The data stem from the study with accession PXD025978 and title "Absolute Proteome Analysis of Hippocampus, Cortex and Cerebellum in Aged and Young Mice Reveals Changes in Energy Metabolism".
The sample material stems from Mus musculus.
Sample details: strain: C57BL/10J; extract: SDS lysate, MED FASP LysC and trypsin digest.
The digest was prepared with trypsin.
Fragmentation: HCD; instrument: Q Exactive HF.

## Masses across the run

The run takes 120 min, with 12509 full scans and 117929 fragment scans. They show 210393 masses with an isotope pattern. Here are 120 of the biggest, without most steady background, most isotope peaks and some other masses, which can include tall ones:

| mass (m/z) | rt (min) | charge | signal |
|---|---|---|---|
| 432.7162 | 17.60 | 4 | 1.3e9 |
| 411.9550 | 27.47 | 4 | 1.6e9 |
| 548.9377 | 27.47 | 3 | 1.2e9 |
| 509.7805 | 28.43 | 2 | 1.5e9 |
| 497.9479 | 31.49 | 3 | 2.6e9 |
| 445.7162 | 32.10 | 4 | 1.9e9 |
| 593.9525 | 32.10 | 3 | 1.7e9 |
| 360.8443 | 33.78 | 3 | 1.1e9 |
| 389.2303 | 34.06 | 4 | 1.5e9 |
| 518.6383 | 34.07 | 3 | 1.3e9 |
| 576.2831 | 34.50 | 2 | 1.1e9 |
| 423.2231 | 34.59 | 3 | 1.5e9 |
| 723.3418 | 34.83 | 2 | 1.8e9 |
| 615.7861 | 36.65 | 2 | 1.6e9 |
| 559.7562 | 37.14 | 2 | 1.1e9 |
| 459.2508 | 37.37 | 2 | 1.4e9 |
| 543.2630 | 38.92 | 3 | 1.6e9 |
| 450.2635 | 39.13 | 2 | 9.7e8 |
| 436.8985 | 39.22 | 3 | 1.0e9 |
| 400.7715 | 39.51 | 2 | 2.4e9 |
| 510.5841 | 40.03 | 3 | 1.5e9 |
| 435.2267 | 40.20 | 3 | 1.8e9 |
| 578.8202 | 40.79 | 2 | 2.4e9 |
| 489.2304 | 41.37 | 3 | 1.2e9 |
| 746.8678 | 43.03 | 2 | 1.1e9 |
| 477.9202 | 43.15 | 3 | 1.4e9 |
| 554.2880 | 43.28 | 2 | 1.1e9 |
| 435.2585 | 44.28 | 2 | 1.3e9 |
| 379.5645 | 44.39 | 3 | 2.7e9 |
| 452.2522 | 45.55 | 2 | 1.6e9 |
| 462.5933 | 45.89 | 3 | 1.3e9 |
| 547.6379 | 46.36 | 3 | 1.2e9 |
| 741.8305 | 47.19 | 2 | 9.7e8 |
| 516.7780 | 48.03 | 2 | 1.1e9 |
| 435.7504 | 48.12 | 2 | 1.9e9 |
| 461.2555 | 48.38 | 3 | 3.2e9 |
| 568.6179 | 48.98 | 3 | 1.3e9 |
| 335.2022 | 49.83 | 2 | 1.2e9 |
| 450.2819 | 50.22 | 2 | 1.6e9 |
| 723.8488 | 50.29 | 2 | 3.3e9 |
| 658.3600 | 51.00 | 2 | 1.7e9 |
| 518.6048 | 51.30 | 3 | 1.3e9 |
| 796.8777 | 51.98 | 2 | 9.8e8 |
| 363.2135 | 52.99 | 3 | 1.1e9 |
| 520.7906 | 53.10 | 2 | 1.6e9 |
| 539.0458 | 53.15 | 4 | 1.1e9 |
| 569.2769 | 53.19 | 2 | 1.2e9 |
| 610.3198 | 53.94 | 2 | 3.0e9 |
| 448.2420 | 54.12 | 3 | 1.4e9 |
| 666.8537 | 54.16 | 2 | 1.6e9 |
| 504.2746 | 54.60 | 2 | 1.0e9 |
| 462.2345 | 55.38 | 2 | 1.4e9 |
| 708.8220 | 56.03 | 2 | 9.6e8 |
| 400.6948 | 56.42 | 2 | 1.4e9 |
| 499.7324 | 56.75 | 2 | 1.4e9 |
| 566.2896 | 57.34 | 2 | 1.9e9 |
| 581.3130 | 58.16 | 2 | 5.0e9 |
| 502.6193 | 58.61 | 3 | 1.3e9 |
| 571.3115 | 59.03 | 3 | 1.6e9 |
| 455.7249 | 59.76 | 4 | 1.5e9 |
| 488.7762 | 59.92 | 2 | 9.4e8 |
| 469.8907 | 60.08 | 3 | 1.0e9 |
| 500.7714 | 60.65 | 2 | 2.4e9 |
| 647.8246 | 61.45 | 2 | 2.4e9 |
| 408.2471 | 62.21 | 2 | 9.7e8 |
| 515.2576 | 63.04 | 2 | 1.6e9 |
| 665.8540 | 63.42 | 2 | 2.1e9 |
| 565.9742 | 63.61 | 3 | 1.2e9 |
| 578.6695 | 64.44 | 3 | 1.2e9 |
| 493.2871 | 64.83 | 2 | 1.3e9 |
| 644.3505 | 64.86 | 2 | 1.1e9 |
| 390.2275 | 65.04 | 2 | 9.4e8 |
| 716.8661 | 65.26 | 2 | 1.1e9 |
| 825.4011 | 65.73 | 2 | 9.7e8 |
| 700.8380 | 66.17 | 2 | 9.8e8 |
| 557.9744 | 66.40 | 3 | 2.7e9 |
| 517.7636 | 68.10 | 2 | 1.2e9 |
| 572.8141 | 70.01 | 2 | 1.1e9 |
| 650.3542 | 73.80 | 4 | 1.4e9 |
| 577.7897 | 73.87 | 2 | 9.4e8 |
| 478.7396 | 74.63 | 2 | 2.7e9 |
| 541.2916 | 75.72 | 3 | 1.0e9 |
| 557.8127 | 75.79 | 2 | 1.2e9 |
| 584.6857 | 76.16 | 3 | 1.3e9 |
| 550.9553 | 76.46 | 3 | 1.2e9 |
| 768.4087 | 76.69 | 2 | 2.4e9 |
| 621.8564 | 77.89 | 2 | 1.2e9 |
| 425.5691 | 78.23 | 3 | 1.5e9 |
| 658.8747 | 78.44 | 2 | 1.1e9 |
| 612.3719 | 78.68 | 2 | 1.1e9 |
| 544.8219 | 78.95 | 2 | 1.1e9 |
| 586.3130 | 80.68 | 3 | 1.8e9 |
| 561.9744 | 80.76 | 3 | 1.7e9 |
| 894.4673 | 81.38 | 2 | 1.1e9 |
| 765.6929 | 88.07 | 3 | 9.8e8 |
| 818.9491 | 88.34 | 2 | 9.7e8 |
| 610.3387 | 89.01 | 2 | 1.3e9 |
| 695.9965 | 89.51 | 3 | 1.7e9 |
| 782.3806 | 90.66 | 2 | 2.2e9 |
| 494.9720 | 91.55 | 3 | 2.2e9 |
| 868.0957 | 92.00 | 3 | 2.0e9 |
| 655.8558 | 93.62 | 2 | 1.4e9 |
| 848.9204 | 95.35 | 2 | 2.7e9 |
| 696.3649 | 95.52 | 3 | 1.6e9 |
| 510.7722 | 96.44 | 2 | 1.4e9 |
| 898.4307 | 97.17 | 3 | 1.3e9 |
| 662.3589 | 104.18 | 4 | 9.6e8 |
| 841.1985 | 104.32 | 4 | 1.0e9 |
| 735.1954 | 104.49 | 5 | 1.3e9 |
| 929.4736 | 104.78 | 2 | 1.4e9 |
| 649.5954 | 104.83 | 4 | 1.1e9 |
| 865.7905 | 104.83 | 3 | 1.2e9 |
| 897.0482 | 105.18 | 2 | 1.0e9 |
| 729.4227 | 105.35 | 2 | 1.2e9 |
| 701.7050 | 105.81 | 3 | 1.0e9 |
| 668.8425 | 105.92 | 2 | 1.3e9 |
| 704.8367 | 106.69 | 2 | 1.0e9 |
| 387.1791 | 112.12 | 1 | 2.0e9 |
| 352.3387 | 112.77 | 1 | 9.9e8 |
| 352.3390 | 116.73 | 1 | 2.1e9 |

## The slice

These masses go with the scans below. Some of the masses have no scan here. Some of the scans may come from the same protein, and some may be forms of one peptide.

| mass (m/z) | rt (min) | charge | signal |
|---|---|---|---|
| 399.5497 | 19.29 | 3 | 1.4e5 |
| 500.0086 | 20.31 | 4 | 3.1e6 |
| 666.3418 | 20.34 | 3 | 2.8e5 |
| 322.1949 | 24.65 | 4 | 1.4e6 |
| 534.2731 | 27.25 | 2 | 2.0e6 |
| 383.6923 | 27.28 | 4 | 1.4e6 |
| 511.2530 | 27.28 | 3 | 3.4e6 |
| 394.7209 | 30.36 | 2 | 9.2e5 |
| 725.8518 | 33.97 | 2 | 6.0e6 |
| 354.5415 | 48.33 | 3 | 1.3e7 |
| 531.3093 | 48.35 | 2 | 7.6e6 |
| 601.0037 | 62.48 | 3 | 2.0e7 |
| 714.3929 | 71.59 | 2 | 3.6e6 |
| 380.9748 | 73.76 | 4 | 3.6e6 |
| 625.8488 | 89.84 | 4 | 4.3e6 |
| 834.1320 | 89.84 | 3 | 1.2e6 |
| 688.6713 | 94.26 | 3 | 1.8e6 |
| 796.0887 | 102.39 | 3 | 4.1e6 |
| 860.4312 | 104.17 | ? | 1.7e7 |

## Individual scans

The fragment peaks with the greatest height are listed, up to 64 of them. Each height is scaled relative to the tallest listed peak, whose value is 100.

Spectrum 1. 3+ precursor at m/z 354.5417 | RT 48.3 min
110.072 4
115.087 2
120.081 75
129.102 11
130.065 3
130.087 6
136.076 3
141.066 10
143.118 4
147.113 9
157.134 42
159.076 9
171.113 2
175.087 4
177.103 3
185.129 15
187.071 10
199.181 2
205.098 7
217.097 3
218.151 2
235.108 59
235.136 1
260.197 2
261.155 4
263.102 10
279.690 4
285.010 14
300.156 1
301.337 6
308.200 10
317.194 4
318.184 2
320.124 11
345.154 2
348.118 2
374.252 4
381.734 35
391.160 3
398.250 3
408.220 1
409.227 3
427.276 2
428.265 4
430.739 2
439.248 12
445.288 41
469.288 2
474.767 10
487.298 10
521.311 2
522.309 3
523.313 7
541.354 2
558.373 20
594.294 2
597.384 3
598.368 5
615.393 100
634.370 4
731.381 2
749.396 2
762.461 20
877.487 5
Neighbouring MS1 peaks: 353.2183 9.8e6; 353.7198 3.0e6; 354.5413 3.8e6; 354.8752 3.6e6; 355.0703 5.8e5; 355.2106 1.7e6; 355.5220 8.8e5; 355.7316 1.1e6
Peak annotations: 120.08 imm(F); 129.10 y1-18; 130.09 y1-17; 143.12 internal GL-28; 147.11 y1; 157.13 a2; 159.08 internal AD-28; 171.11 internal GL; 177.10 internal FG-28; 185.13 b2; 187.07 internal AD; 205.10 internal FG; 218.15 y2; 235.11 internal DF-28; 263.10 internal DF; 279.69 y5^2+; 300.16 b3; 308.20 y6^2+; 318.18 internal FGL; 320.12 internal DFG; 374.25 y3; 381.73 y7^2+; 391.16 internal ADFG; 398.25 internal GLAR; 427.28 y4-18; 428.27 y4-17; 430.74 y8-17^2+; 439.25 y8^2+; 445.29 y4; 474.77 y9^2+; 558.37 y5; 598.37 y6-17; 615.39 y6; 762.46 y7; 877.49 y8
Potential peptides: {"LADFGLARAK": "confident"}
Source protein: Cyclin-dependent kinase 14 (Cdk14, O35495) (or a close relative)

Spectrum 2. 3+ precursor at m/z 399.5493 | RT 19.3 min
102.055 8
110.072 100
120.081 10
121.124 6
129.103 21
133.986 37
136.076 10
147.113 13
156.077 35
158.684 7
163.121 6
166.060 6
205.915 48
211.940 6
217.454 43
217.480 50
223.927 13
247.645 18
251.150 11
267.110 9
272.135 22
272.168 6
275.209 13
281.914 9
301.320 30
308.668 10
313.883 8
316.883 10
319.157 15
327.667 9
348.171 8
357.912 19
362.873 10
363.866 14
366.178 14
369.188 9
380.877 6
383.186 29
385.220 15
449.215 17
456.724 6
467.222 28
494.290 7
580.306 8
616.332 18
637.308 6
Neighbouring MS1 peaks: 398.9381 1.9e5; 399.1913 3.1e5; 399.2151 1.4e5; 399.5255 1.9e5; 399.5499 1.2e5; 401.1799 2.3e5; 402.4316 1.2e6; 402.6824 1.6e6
Peak annotations: 102.06 imm(E); 110.07 imm(H); 129.10 y1-18; 147.11 y1; 251.15 b2; 275.21 y2; 308.67 y5^2+; 348.17 b3-18; 366.18 b3; 449.22 b4-18; 467.22 b4; 580.31 b5; 616.33 y5
Potential peptides: {"HLDTIPEDKK via the M+1 peak": "confident"}
Source protein: Cyclin-dependent kinase 14 (Cdk14, O35495)

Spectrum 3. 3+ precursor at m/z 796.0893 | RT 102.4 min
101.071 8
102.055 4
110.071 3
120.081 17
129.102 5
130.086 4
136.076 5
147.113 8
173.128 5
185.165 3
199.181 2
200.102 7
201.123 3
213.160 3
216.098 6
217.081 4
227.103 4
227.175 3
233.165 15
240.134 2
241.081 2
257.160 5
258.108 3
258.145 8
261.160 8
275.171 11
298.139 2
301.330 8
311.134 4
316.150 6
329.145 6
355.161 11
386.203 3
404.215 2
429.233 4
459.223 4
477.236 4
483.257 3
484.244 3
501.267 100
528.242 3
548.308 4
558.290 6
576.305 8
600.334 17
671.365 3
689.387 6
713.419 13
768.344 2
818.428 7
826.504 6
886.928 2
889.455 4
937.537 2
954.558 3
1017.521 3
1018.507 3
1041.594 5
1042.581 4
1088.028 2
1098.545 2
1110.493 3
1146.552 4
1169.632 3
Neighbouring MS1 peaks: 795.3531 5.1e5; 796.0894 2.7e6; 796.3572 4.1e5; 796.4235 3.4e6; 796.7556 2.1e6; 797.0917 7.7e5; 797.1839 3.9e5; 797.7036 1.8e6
Peak annotations: 101.07 imm(Q); 102.06 imm(E); 120.08 imm(F); 129.10 y1-18; 130.09 y1-17; 147.11 y1; 173.13 internal LS-28; 185.17 internal VL-28; 199.18 internal LL-28; 200.10 internal AQ; 201.12 internal LS; 213.16 internal VL; 216.10 internal QS; 217.08 internal SE; 227.10 internal PE; 227.18 internal LL; 233.17 a2; 257.16 y2-18; 258.11 internal QE; 258.15 y2-17; 261.16 b2; 275.17 y2; 298.14 internal SEV-18; 311.13 internal EAQ-18; 316.15 internal SEV; 329.15 internal EAQ; 355.16 internal PEQ; 386.20 y3-18; 404.22 y3; 429.23 internal LSEV; 459.22 b4-18; 477.24 b4; 483.26 y4-18; 484.24 y4-17; 501.27 y4; 548.31 a5; 558.29 b5-18; 576.31 b5; 600.33 y5; 689.39 b6; 713.42 y6; 818.43 b7; 826.50 y7; 937.54 y8-17; 954.56 y8; 1017.52 b9; 1041.59 y9
Potential peptides: {"FLSEVLEAQEAQSQLLVPEQK": "confident"}
Source protein: Inositol polyphosphate 5-phosphatase OCRL (Ocrl, Q6NVF0)

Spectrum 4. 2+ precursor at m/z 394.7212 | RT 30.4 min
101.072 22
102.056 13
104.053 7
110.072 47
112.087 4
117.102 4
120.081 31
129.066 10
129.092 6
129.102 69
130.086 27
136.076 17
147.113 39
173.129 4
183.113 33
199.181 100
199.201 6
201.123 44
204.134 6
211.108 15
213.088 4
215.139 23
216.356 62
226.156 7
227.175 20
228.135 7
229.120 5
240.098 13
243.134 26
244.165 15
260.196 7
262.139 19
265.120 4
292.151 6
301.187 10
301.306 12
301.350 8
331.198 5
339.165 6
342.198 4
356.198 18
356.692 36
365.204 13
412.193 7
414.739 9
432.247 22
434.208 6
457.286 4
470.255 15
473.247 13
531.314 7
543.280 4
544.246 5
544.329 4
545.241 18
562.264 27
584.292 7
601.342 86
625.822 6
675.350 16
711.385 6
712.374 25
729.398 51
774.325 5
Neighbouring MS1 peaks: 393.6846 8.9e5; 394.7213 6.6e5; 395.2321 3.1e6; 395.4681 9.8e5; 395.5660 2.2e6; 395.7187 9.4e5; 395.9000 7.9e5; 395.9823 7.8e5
Peak annotations: 101.07 imm(Q); 129.10 y1-18; 130.09 y1-17; 147.11 y1; 199.18 a2; 226.16 y2-18; 227.18 b2; 244.17 y2; 331.20 y3; 434.21 y4; 545.24 y5-17; 562.26 y5; 675.35 y6
Potential peptides: {"LLQCSPK": "confident"}
Source protein: Cyclin-dependent kinase 14 (Cdk14, O35495)
Another precursor seems to contribute: LLEVQGSRPGK/3 at m/z 395.23, with 204.13 y2; 301.19 y3; 457.29 y4; 601.34 y6; 729.40 y7

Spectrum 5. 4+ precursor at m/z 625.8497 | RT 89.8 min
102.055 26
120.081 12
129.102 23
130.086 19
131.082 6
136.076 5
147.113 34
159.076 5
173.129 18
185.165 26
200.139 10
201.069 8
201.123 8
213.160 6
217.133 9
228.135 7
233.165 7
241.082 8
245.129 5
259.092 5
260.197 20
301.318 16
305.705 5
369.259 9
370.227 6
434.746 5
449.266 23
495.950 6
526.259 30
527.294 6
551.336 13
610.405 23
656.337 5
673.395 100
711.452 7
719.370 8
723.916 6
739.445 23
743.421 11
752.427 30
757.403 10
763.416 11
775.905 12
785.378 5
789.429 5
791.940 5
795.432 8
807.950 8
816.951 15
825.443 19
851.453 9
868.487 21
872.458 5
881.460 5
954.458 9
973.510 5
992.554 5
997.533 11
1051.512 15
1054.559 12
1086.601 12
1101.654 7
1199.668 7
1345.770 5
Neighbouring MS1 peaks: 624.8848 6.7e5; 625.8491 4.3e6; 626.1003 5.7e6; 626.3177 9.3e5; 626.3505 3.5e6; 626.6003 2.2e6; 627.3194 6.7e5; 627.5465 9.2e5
Peak annotations: 102.06 imm(E); 120.08 imm(F); 129.10 y1-18; 130.09 y1-17; 131.08 internal GT-28; 147.11 y1; 159.08 internal GT; 173.13 internal SL-28; 185.17 a2; 201.12 internal SL; 213.16 b2; 217.13 internal PF-28; 233.17 b4-17^2+; 241.08 internal EE-18; 245.13 internal PF; 259.09 internal EE; 260.20 y2; 305.71 b5^2+; 369.26 b3; 370.23 b6^2+; 434.75 b7^2+; 449.27 y12^3+; 527.29 internal RLQE; 551.34 y10^2+; 610.41 b5; 673.40 y12^2+; 711.45 a6; 723.92 y13^2+; 739.45 b6; 743.42 y14-18^2+; 752.43 y14^2+; 763.42 y20^3+; 807.95 y15-18^2+; 816.95 y15^2+; 851.45 b7-17; 868.49 b7; 872.46 y16-18^2+; 997.53 b8; 1054.56 b9; 1101.65 y10; 1345.77 y12
Potential peptides: {"VIRLQEEEGTPFTAIREASLLK": "confident"}
Source protein: Cyclin-dependent kinase 14 (Cdk14, O35495)

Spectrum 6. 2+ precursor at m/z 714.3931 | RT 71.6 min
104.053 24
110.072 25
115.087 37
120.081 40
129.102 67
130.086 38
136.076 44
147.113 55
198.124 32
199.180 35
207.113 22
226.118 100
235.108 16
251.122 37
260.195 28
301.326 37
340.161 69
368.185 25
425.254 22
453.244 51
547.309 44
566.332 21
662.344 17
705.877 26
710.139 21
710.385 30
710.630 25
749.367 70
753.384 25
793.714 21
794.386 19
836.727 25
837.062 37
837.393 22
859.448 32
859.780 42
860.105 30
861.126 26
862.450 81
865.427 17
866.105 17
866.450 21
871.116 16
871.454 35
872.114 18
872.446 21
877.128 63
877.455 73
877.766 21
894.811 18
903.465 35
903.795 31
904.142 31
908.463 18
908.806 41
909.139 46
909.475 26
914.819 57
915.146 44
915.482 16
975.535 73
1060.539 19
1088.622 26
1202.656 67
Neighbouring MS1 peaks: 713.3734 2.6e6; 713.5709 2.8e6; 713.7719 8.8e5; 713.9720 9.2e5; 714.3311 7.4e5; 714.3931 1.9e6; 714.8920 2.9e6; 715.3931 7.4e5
Peak annotations: 129.10 y1-18; 130.09 y1-17; 147.11 y1; 198.12 a2; 226.12 b2; 260.20 y2; 340.16 b3; 425.25 a4; 453.24 b4; 547.31 y5; 566.33 b5; 705.88 precursor-17^2+; 749.37 y7; 862.45 y8; 975.54 y9; 1088.62 y10; 1202.66 y11
Potential peptides: {"PQNLLISDTGELK": "confident"}
Source protein: Cyclin-dependent kinase 14 (Cdk14, O35495)

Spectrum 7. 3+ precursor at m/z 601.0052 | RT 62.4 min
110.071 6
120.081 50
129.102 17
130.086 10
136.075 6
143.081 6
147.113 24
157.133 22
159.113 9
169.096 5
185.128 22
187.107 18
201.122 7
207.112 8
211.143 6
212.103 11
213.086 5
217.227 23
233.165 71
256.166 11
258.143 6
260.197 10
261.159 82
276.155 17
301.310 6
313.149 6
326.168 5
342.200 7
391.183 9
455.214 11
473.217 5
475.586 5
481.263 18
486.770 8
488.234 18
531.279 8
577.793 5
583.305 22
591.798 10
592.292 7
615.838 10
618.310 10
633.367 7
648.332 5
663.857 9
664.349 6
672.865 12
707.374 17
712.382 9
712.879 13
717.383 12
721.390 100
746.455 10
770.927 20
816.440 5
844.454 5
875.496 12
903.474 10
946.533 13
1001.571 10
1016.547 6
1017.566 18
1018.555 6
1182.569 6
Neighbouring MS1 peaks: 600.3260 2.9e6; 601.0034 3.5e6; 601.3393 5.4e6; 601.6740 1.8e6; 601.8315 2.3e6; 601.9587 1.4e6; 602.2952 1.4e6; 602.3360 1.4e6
Peak annotations: 120.08 imm(F); 129.10 y1-18; 130.09 y1-17; 147.11 y1; 212.10 internal PN; 233.17 a2; 260.20 y2; 261.16 b2; 313.15 internal PNT; 481.26 y13^3+; 615.84 y11^2+; 663.86 y12-18^2+; 664.35 y12-17^2+; 672.87 y12^2+; 712.38 y13-18^2+; 712.88 y13-17^2+; 721.39 y13^2+; 770.93 y14^2+; 844.45 y15^2+; 1001.57 y9
Potential peptides: {"LFVPNTQTGQREGLIK": "confident"}
Source protein: Inositol polyphosphate 5-phosphatase OCRL (Ocrl, Q6NVF0)

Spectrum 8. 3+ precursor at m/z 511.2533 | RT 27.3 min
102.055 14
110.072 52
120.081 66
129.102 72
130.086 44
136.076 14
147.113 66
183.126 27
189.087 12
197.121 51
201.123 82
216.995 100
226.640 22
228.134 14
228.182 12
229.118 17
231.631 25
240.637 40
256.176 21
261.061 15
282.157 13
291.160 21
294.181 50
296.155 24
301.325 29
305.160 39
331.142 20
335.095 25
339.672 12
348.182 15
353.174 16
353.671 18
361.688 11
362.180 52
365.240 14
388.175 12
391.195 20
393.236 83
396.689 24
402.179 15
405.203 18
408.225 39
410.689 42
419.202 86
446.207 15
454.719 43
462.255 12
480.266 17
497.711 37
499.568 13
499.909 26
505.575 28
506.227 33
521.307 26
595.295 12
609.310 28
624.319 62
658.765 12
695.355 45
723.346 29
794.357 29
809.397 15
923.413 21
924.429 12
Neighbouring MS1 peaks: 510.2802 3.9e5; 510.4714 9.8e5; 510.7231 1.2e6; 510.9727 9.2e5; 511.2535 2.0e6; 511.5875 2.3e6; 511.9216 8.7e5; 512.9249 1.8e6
Peak annotations: 102.06 imm(E); 110.07 imm(H); 120.08 b2-17^2+; 129.10 y1-18; 130.09 y1-17; 147.11 y1; 197.12 b3^2+; 228.13 internal IN; 228.18 a2; 231.63 b4-18^2+; 240.64 b4^2+; 256.18 b2; 294.18 y2; 296.16 b5-18^2+; 305.16 b5^2+; 331.14 internal CIN; 339.67 y6-17^2+; 348.18 y6^2+; 353.17 b6-18^2+; 353.67 b6-17^2+; 362.18 b6^2+; 365.24 a3; 391.20 y3-17; 393.24 b3; 396.69 y7-17^2+; 402.18 internal NACI; 405.20 y7^2+; 408.23 y3; 410.69 b7-17^2+; 419.20 b7^2+; 446.21 b8-17^2+; 454.72 b8^2+; 462.26 b4-18; 480.27 b4; 497.71 b9-17^2+; 505.58 precursor-17^3+; 506.23 b9^2+; 521.31 y4; 609.31 b5; 624.32 y5; 695.36 y6; 723.35 b6; 809.40 y7
Potential peptides: {"RVHSENNACINFK": "confident"}
Source protein: Cyclin-dependent kinase 14 (Cdk14, O35495)

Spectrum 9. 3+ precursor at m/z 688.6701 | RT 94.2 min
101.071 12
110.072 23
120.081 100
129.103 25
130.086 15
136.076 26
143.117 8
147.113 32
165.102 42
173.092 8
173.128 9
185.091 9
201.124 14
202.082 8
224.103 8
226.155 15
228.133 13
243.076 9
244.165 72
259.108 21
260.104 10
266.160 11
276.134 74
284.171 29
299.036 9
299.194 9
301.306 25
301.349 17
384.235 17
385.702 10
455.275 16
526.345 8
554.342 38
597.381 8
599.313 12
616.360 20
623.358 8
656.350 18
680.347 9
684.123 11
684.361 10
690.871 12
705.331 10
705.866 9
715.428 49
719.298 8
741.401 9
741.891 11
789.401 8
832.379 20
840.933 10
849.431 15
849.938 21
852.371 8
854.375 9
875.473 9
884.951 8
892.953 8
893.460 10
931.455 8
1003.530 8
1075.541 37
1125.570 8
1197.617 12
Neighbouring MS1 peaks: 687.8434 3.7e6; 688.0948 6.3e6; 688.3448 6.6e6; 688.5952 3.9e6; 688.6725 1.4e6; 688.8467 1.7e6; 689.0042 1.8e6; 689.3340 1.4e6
Peak annotations: 101.07 imm(Q); 110.07 imm(H); 120.08 imm(F); 129.10 y1-18; 130.09 y1-17; 147.11 y1; 226.16 y2-18; 244.17 y2; 259.11 b2-17; 276.13 b2; 680.35 y12^2+; 719.30 internal PCHFSF; 854.38 b15^2+; 875.47 y7; 1075.54 y9
Potential peptides: {"FQISNN(deam)GQVPCHFSFIPK": "leaning", "FQISN(deam)NGQVPCHFSFIPK": "doubtful"}
Source protein: Inositol polyphosphate 5-phosphatase OCRL (Ocrl, Q6NVF0)

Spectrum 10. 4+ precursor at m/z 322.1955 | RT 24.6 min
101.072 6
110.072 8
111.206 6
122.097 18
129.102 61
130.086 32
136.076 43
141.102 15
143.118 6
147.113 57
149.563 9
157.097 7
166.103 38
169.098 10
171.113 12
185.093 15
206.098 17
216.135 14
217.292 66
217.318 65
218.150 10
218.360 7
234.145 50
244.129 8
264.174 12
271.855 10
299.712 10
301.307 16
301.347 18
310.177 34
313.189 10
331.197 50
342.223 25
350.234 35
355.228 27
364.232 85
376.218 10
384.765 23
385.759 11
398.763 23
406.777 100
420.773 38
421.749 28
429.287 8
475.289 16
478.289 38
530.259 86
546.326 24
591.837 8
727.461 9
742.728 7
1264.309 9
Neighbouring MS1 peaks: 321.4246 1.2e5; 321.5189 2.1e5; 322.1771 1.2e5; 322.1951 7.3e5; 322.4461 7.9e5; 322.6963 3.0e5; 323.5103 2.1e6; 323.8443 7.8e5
Peak annotations: 129.10 y1-18; 130.09 y1-17; 147.11 y1; 157.10 y3-18^2+; 166.10 y3^2+; 216.14 y2-18; 234.15 y2; 264.17 b4^2+; 313.19 y3-18; 331.20 y3; 355.23 b6-18^2+; 364.23 b6^2+; 420.77 b7^2+; 478.29 b8^2+; 727.46 b6
Potential peptides: {"LTRRVTLDPSK": "confident"}
Source protein: Isoform 2 of MAP/microtubule affinity-regulating kinase 4 (Mark4, Q8CIP4-2)

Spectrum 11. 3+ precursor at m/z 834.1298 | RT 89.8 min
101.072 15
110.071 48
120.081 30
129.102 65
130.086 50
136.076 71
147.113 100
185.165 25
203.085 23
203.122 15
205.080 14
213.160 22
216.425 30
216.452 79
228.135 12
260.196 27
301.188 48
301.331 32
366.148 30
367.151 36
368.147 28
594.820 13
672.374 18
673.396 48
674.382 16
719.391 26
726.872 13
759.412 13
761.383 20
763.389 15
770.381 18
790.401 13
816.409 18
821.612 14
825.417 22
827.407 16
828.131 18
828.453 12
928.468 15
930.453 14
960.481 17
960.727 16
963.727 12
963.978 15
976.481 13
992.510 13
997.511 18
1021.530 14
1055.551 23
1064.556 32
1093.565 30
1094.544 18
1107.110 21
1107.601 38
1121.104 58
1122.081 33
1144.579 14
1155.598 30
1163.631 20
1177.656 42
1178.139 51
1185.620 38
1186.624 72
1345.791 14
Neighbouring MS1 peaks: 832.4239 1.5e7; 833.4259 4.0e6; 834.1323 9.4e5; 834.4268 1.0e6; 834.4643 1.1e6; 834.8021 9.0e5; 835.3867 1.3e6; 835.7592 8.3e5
Same neutral mass as scan 5, at another charge and at about the same time. Recurring here: scan 5's b2, y1, y2, y12 and y12^2+.
Peak annotations: 101.07 imm(Q); 120.08 imm(F); 129.10 y1-18; 130.09 y1-17; 147.11 y1; 185.17 a2; 213.16 b2; 260.20 y2; 673.40 y12^2+; 828.13 precursor-18^3+; 828.45 precursor-17^3+; 1055.55 b19-18^2+; 1064.56 b19^2+; 1121.10 b20^2+; 1155.60 b10; 1177.66 b21^2+; 1345.79 y12
Potential peptides: {"VIRLQEEEGTPFTAIREASLLK": "tentative"}
Source protein: Cyclin-dependent kinase 14 (Cdk14, O35495), if the peptide is right

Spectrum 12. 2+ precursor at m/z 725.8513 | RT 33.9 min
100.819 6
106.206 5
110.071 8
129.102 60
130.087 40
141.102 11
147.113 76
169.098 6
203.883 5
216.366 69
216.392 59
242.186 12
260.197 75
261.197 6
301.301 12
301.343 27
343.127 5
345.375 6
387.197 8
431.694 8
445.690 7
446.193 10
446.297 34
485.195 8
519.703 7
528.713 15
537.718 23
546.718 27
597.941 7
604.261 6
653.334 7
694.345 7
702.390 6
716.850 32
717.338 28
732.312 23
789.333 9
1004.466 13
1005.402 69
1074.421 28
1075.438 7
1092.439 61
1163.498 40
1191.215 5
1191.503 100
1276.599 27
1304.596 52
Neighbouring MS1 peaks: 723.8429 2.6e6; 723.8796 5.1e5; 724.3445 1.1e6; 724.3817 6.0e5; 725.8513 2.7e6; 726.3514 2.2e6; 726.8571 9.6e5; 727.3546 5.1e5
Peak annotations: 129.10 y1-18; 130.09 y1-17; 147.11 y1; 242.19 y2-18; 260.20 y2; 387.20 b3; 445.69 b8^2+; 446.30 y4; 537.72 b10-18^2+; 546.72 b10^2+; 604.26 b5; 716.85 precursor-18^2+; 717.34 precursor-17^2+; 732.31 b6; 789.33 b7; 1005.40 b9; 1074.42 b10-18; 1092.44 b10; 1191.50 b11; 1276.60 a12; 1304.60 b12
Potential peptides: {"(ac)-STRNCQGTDSVIK": "confident"}
Source protein: Cyclin-dependent kinase 14 (Cdk14, O35495)

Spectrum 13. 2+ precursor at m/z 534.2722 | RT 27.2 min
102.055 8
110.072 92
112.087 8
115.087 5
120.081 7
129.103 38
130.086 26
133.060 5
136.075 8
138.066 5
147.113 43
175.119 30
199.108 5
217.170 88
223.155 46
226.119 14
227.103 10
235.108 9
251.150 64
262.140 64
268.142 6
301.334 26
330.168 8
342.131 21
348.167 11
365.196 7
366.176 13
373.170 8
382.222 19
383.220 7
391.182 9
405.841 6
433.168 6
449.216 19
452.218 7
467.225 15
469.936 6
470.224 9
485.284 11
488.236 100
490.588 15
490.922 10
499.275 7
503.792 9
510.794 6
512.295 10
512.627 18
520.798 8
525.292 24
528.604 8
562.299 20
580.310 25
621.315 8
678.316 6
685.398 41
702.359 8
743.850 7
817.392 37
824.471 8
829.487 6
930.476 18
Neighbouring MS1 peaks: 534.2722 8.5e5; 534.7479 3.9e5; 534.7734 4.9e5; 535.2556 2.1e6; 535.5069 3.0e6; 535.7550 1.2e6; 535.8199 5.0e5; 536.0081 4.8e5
Peak annotations: 102.06 imm(E); 110.07 imm(H); 129.10 y1-18; 130.09 y1-17; 147.11 y1; 199.11 internal PE-28; 223.16 a2; 227.10 internal PE; 251.15 b2; 262.14 y2; 330.17 internal LDT; 342.13 internal PED; 348.17 b3-18; 366.18 b3; 373.17 y3-18; 391.18 y3; 449.22 b4-18; 452.22 b8-18^2+; 467.23 b4; 470.22 y4-18; 488.24 y4; 562.30 b5-18; 580.31 b5; 702.36 y6; 817.39 y7; 930.48 y8
Potential peptides: {"HLDTIPEDK": "confident"}
Source protein: Cyclin-dependent kinase 14 (Cdk14, O35495)

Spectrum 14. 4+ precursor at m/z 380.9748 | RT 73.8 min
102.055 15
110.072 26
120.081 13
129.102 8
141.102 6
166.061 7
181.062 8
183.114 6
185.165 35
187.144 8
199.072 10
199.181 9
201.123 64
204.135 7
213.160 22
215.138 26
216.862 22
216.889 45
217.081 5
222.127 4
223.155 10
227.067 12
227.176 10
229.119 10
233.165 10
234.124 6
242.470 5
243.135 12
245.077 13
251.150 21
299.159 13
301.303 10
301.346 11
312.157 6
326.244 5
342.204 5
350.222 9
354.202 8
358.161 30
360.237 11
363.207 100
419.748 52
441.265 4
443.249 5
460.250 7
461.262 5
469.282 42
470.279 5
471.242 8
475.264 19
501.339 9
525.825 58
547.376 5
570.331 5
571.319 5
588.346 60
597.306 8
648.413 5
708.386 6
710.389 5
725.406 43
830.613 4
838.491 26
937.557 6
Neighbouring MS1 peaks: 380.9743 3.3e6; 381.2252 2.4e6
Peak annotations: 102.06 imm(E); 110.07 imm(H); 129.10 y1-18; 185.17 internal LV-28; 199.18 internal IL-28; 201.12 internal DI-28; 204.14 y2; 213.16 internal LV; 215.14 a2; 217.08 internal ED-28; 223.16 internal LH-28; 227.07 internal ED-18; 227.18 internal IL; 229.12 internal DI; 243.14 b2; 245.08 internal ED; 251.15 internal LH; 326.24 internal ILV; 342.20 internal DIL; 354.20 y6-18^2+; 358.16 b3; 360.24 y3; 363.21 y6^2+; 419.75 y7^2+; 443.25 a4; 469.28 y8^2+; 471.24 b4; 475.26 y4; 525.83 y9^2+; 570.33 y5-18; 571.32 y5-17; 588.35 y5; 708.39 y6-17; 725.41 y6; 838.49 y7; 937.56 y8
Potential peptides: {"IEDILVLHLDRGK": "confident"}
Source protein: Inositol polyphosphate 5-phosphatase OCRL (Ocrl, Q6NVF0)

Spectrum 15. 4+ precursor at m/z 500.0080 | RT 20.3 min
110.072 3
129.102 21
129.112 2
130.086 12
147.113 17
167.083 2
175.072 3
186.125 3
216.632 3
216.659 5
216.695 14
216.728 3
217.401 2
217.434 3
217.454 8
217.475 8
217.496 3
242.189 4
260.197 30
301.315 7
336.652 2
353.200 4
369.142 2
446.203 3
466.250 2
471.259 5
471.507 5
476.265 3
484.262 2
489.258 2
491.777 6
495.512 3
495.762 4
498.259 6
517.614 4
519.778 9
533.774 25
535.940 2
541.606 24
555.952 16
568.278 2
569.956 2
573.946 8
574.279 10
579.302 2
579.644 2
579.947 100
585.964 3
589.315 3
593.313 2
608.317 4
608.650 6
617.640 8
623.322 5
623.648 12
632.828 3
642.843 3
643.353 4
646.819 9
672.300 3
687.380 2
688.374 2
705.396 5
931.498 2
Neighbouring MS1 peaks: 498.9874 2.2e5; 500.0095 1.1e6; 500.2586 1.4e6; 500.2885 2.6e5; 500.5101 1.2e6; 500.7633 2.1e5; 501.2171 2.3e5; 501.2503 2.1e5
Peak annotations: 129.10 y1-18; 129.11 imm(R); 130.09 y1-17; 147.11 y1; 175.07 a2; 242.19 y2-18; 260.20 y2; 353.20 y6^2+; 446.20 internal SSRD; 466.25 y8^2+; 489.26 b10-18^2+; 495.51 precursor-18^4+; 495.76 precursor-17^4+; 498.26 b10^2+; 533.77 b11^2+; 541.61 b16^3+; 579.95 b17^3+; 617.64 b18^3+; 646.82 b13^2+; 672.30 internal PESSRD; 687.38 y6-18; 688.37 y6-17; 705.40 y6; 931.50 y8
Potential peptides: {"DSGTRRPPGAAPESSRDLK": "fairly confident"}
Source protein: Uncharacterized protein C6orf47 homolog (D17h6s53e, Q9Z1R4)

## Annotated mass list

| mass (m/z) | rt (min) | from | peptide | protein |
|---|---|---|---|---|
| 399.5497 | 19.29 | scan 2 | HLDTIPEDKK via the M+1 peak | Cdk14 |
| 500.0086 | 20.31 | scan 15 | DSGTRRPPGAAPESSRDLK | D17h6s53e |
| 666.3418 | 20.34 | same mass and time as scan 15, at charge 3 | DSGTRRPPGAAPESSRDLK | D17h6s53e |
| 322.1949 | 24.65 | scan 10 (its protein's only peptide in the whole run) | LTRRVTLDPSK | Mark4 (rests on one peptide) |
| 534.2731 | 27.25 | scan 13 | HLDTIPEDK | Cdk14 |
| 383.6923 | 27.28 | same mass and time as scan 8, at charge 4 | RVHSENNACINFK | Cdk14 |
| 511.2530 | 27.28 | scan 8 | RVHSENNACINFK | Cdk14 |
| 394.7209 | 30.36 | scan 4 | LLQCSPK | Cdk14 |
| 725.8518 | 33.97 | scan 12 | (ac)-STRNCQGTDSVIK | Cdk14 |
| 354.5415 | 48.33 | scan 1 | LADFGLARAK | Cdk14 (or a close relative) |
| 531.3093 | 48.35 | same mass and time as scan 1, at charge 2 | LADFGLARAK | Cdk14 (or a close relative) |
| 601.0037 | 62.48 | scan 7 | LFVPNTQTGQREGLIK | Ocrl |
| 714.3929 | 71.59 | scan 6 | PQNLLISDTGELK | Cdk14 |
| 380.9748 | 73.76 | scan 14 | IEDILVLHLDRGK | Ocrl |
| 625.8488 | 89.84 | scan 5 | VIRLQEEEGTPFTAIREASLLK | Cdk14 |
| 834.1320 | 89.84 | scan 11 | VIRLQEEEGTPFTAIREASLLK (uncertain) | Cdk14, if the peptide is right |
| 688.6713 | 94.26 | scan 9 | FQISNN(deam)GQVPCHFSFIPK (site uncertain) | Ocrl |
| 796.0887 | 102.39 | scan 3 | FLSEVLEAQEAQSQLLVPEQK | Ocrl |
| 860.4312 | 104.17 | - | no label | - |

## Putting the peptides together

- Scans 1, 2, 4, 5, 6, 8, 12 and 13: 8 peptides of Cyclin-dependent kinase 14 (Cdk14, O35495). These scans cover residues 48-70, 92-104, 165-186, 259-281 and 399-405 of its 469 residues. 1 of the peptides could also come from a close relative. Scan 11 may belong here too.
- Scans 3, 7, 9 and 14: 4 peptides of Inositol polyphosphate 5-phosphatase OCRL (Ocrl, Q6NVF0). These scans cover residues 107-127, 208-223, 586-603 and 652-664 of its 900 residues.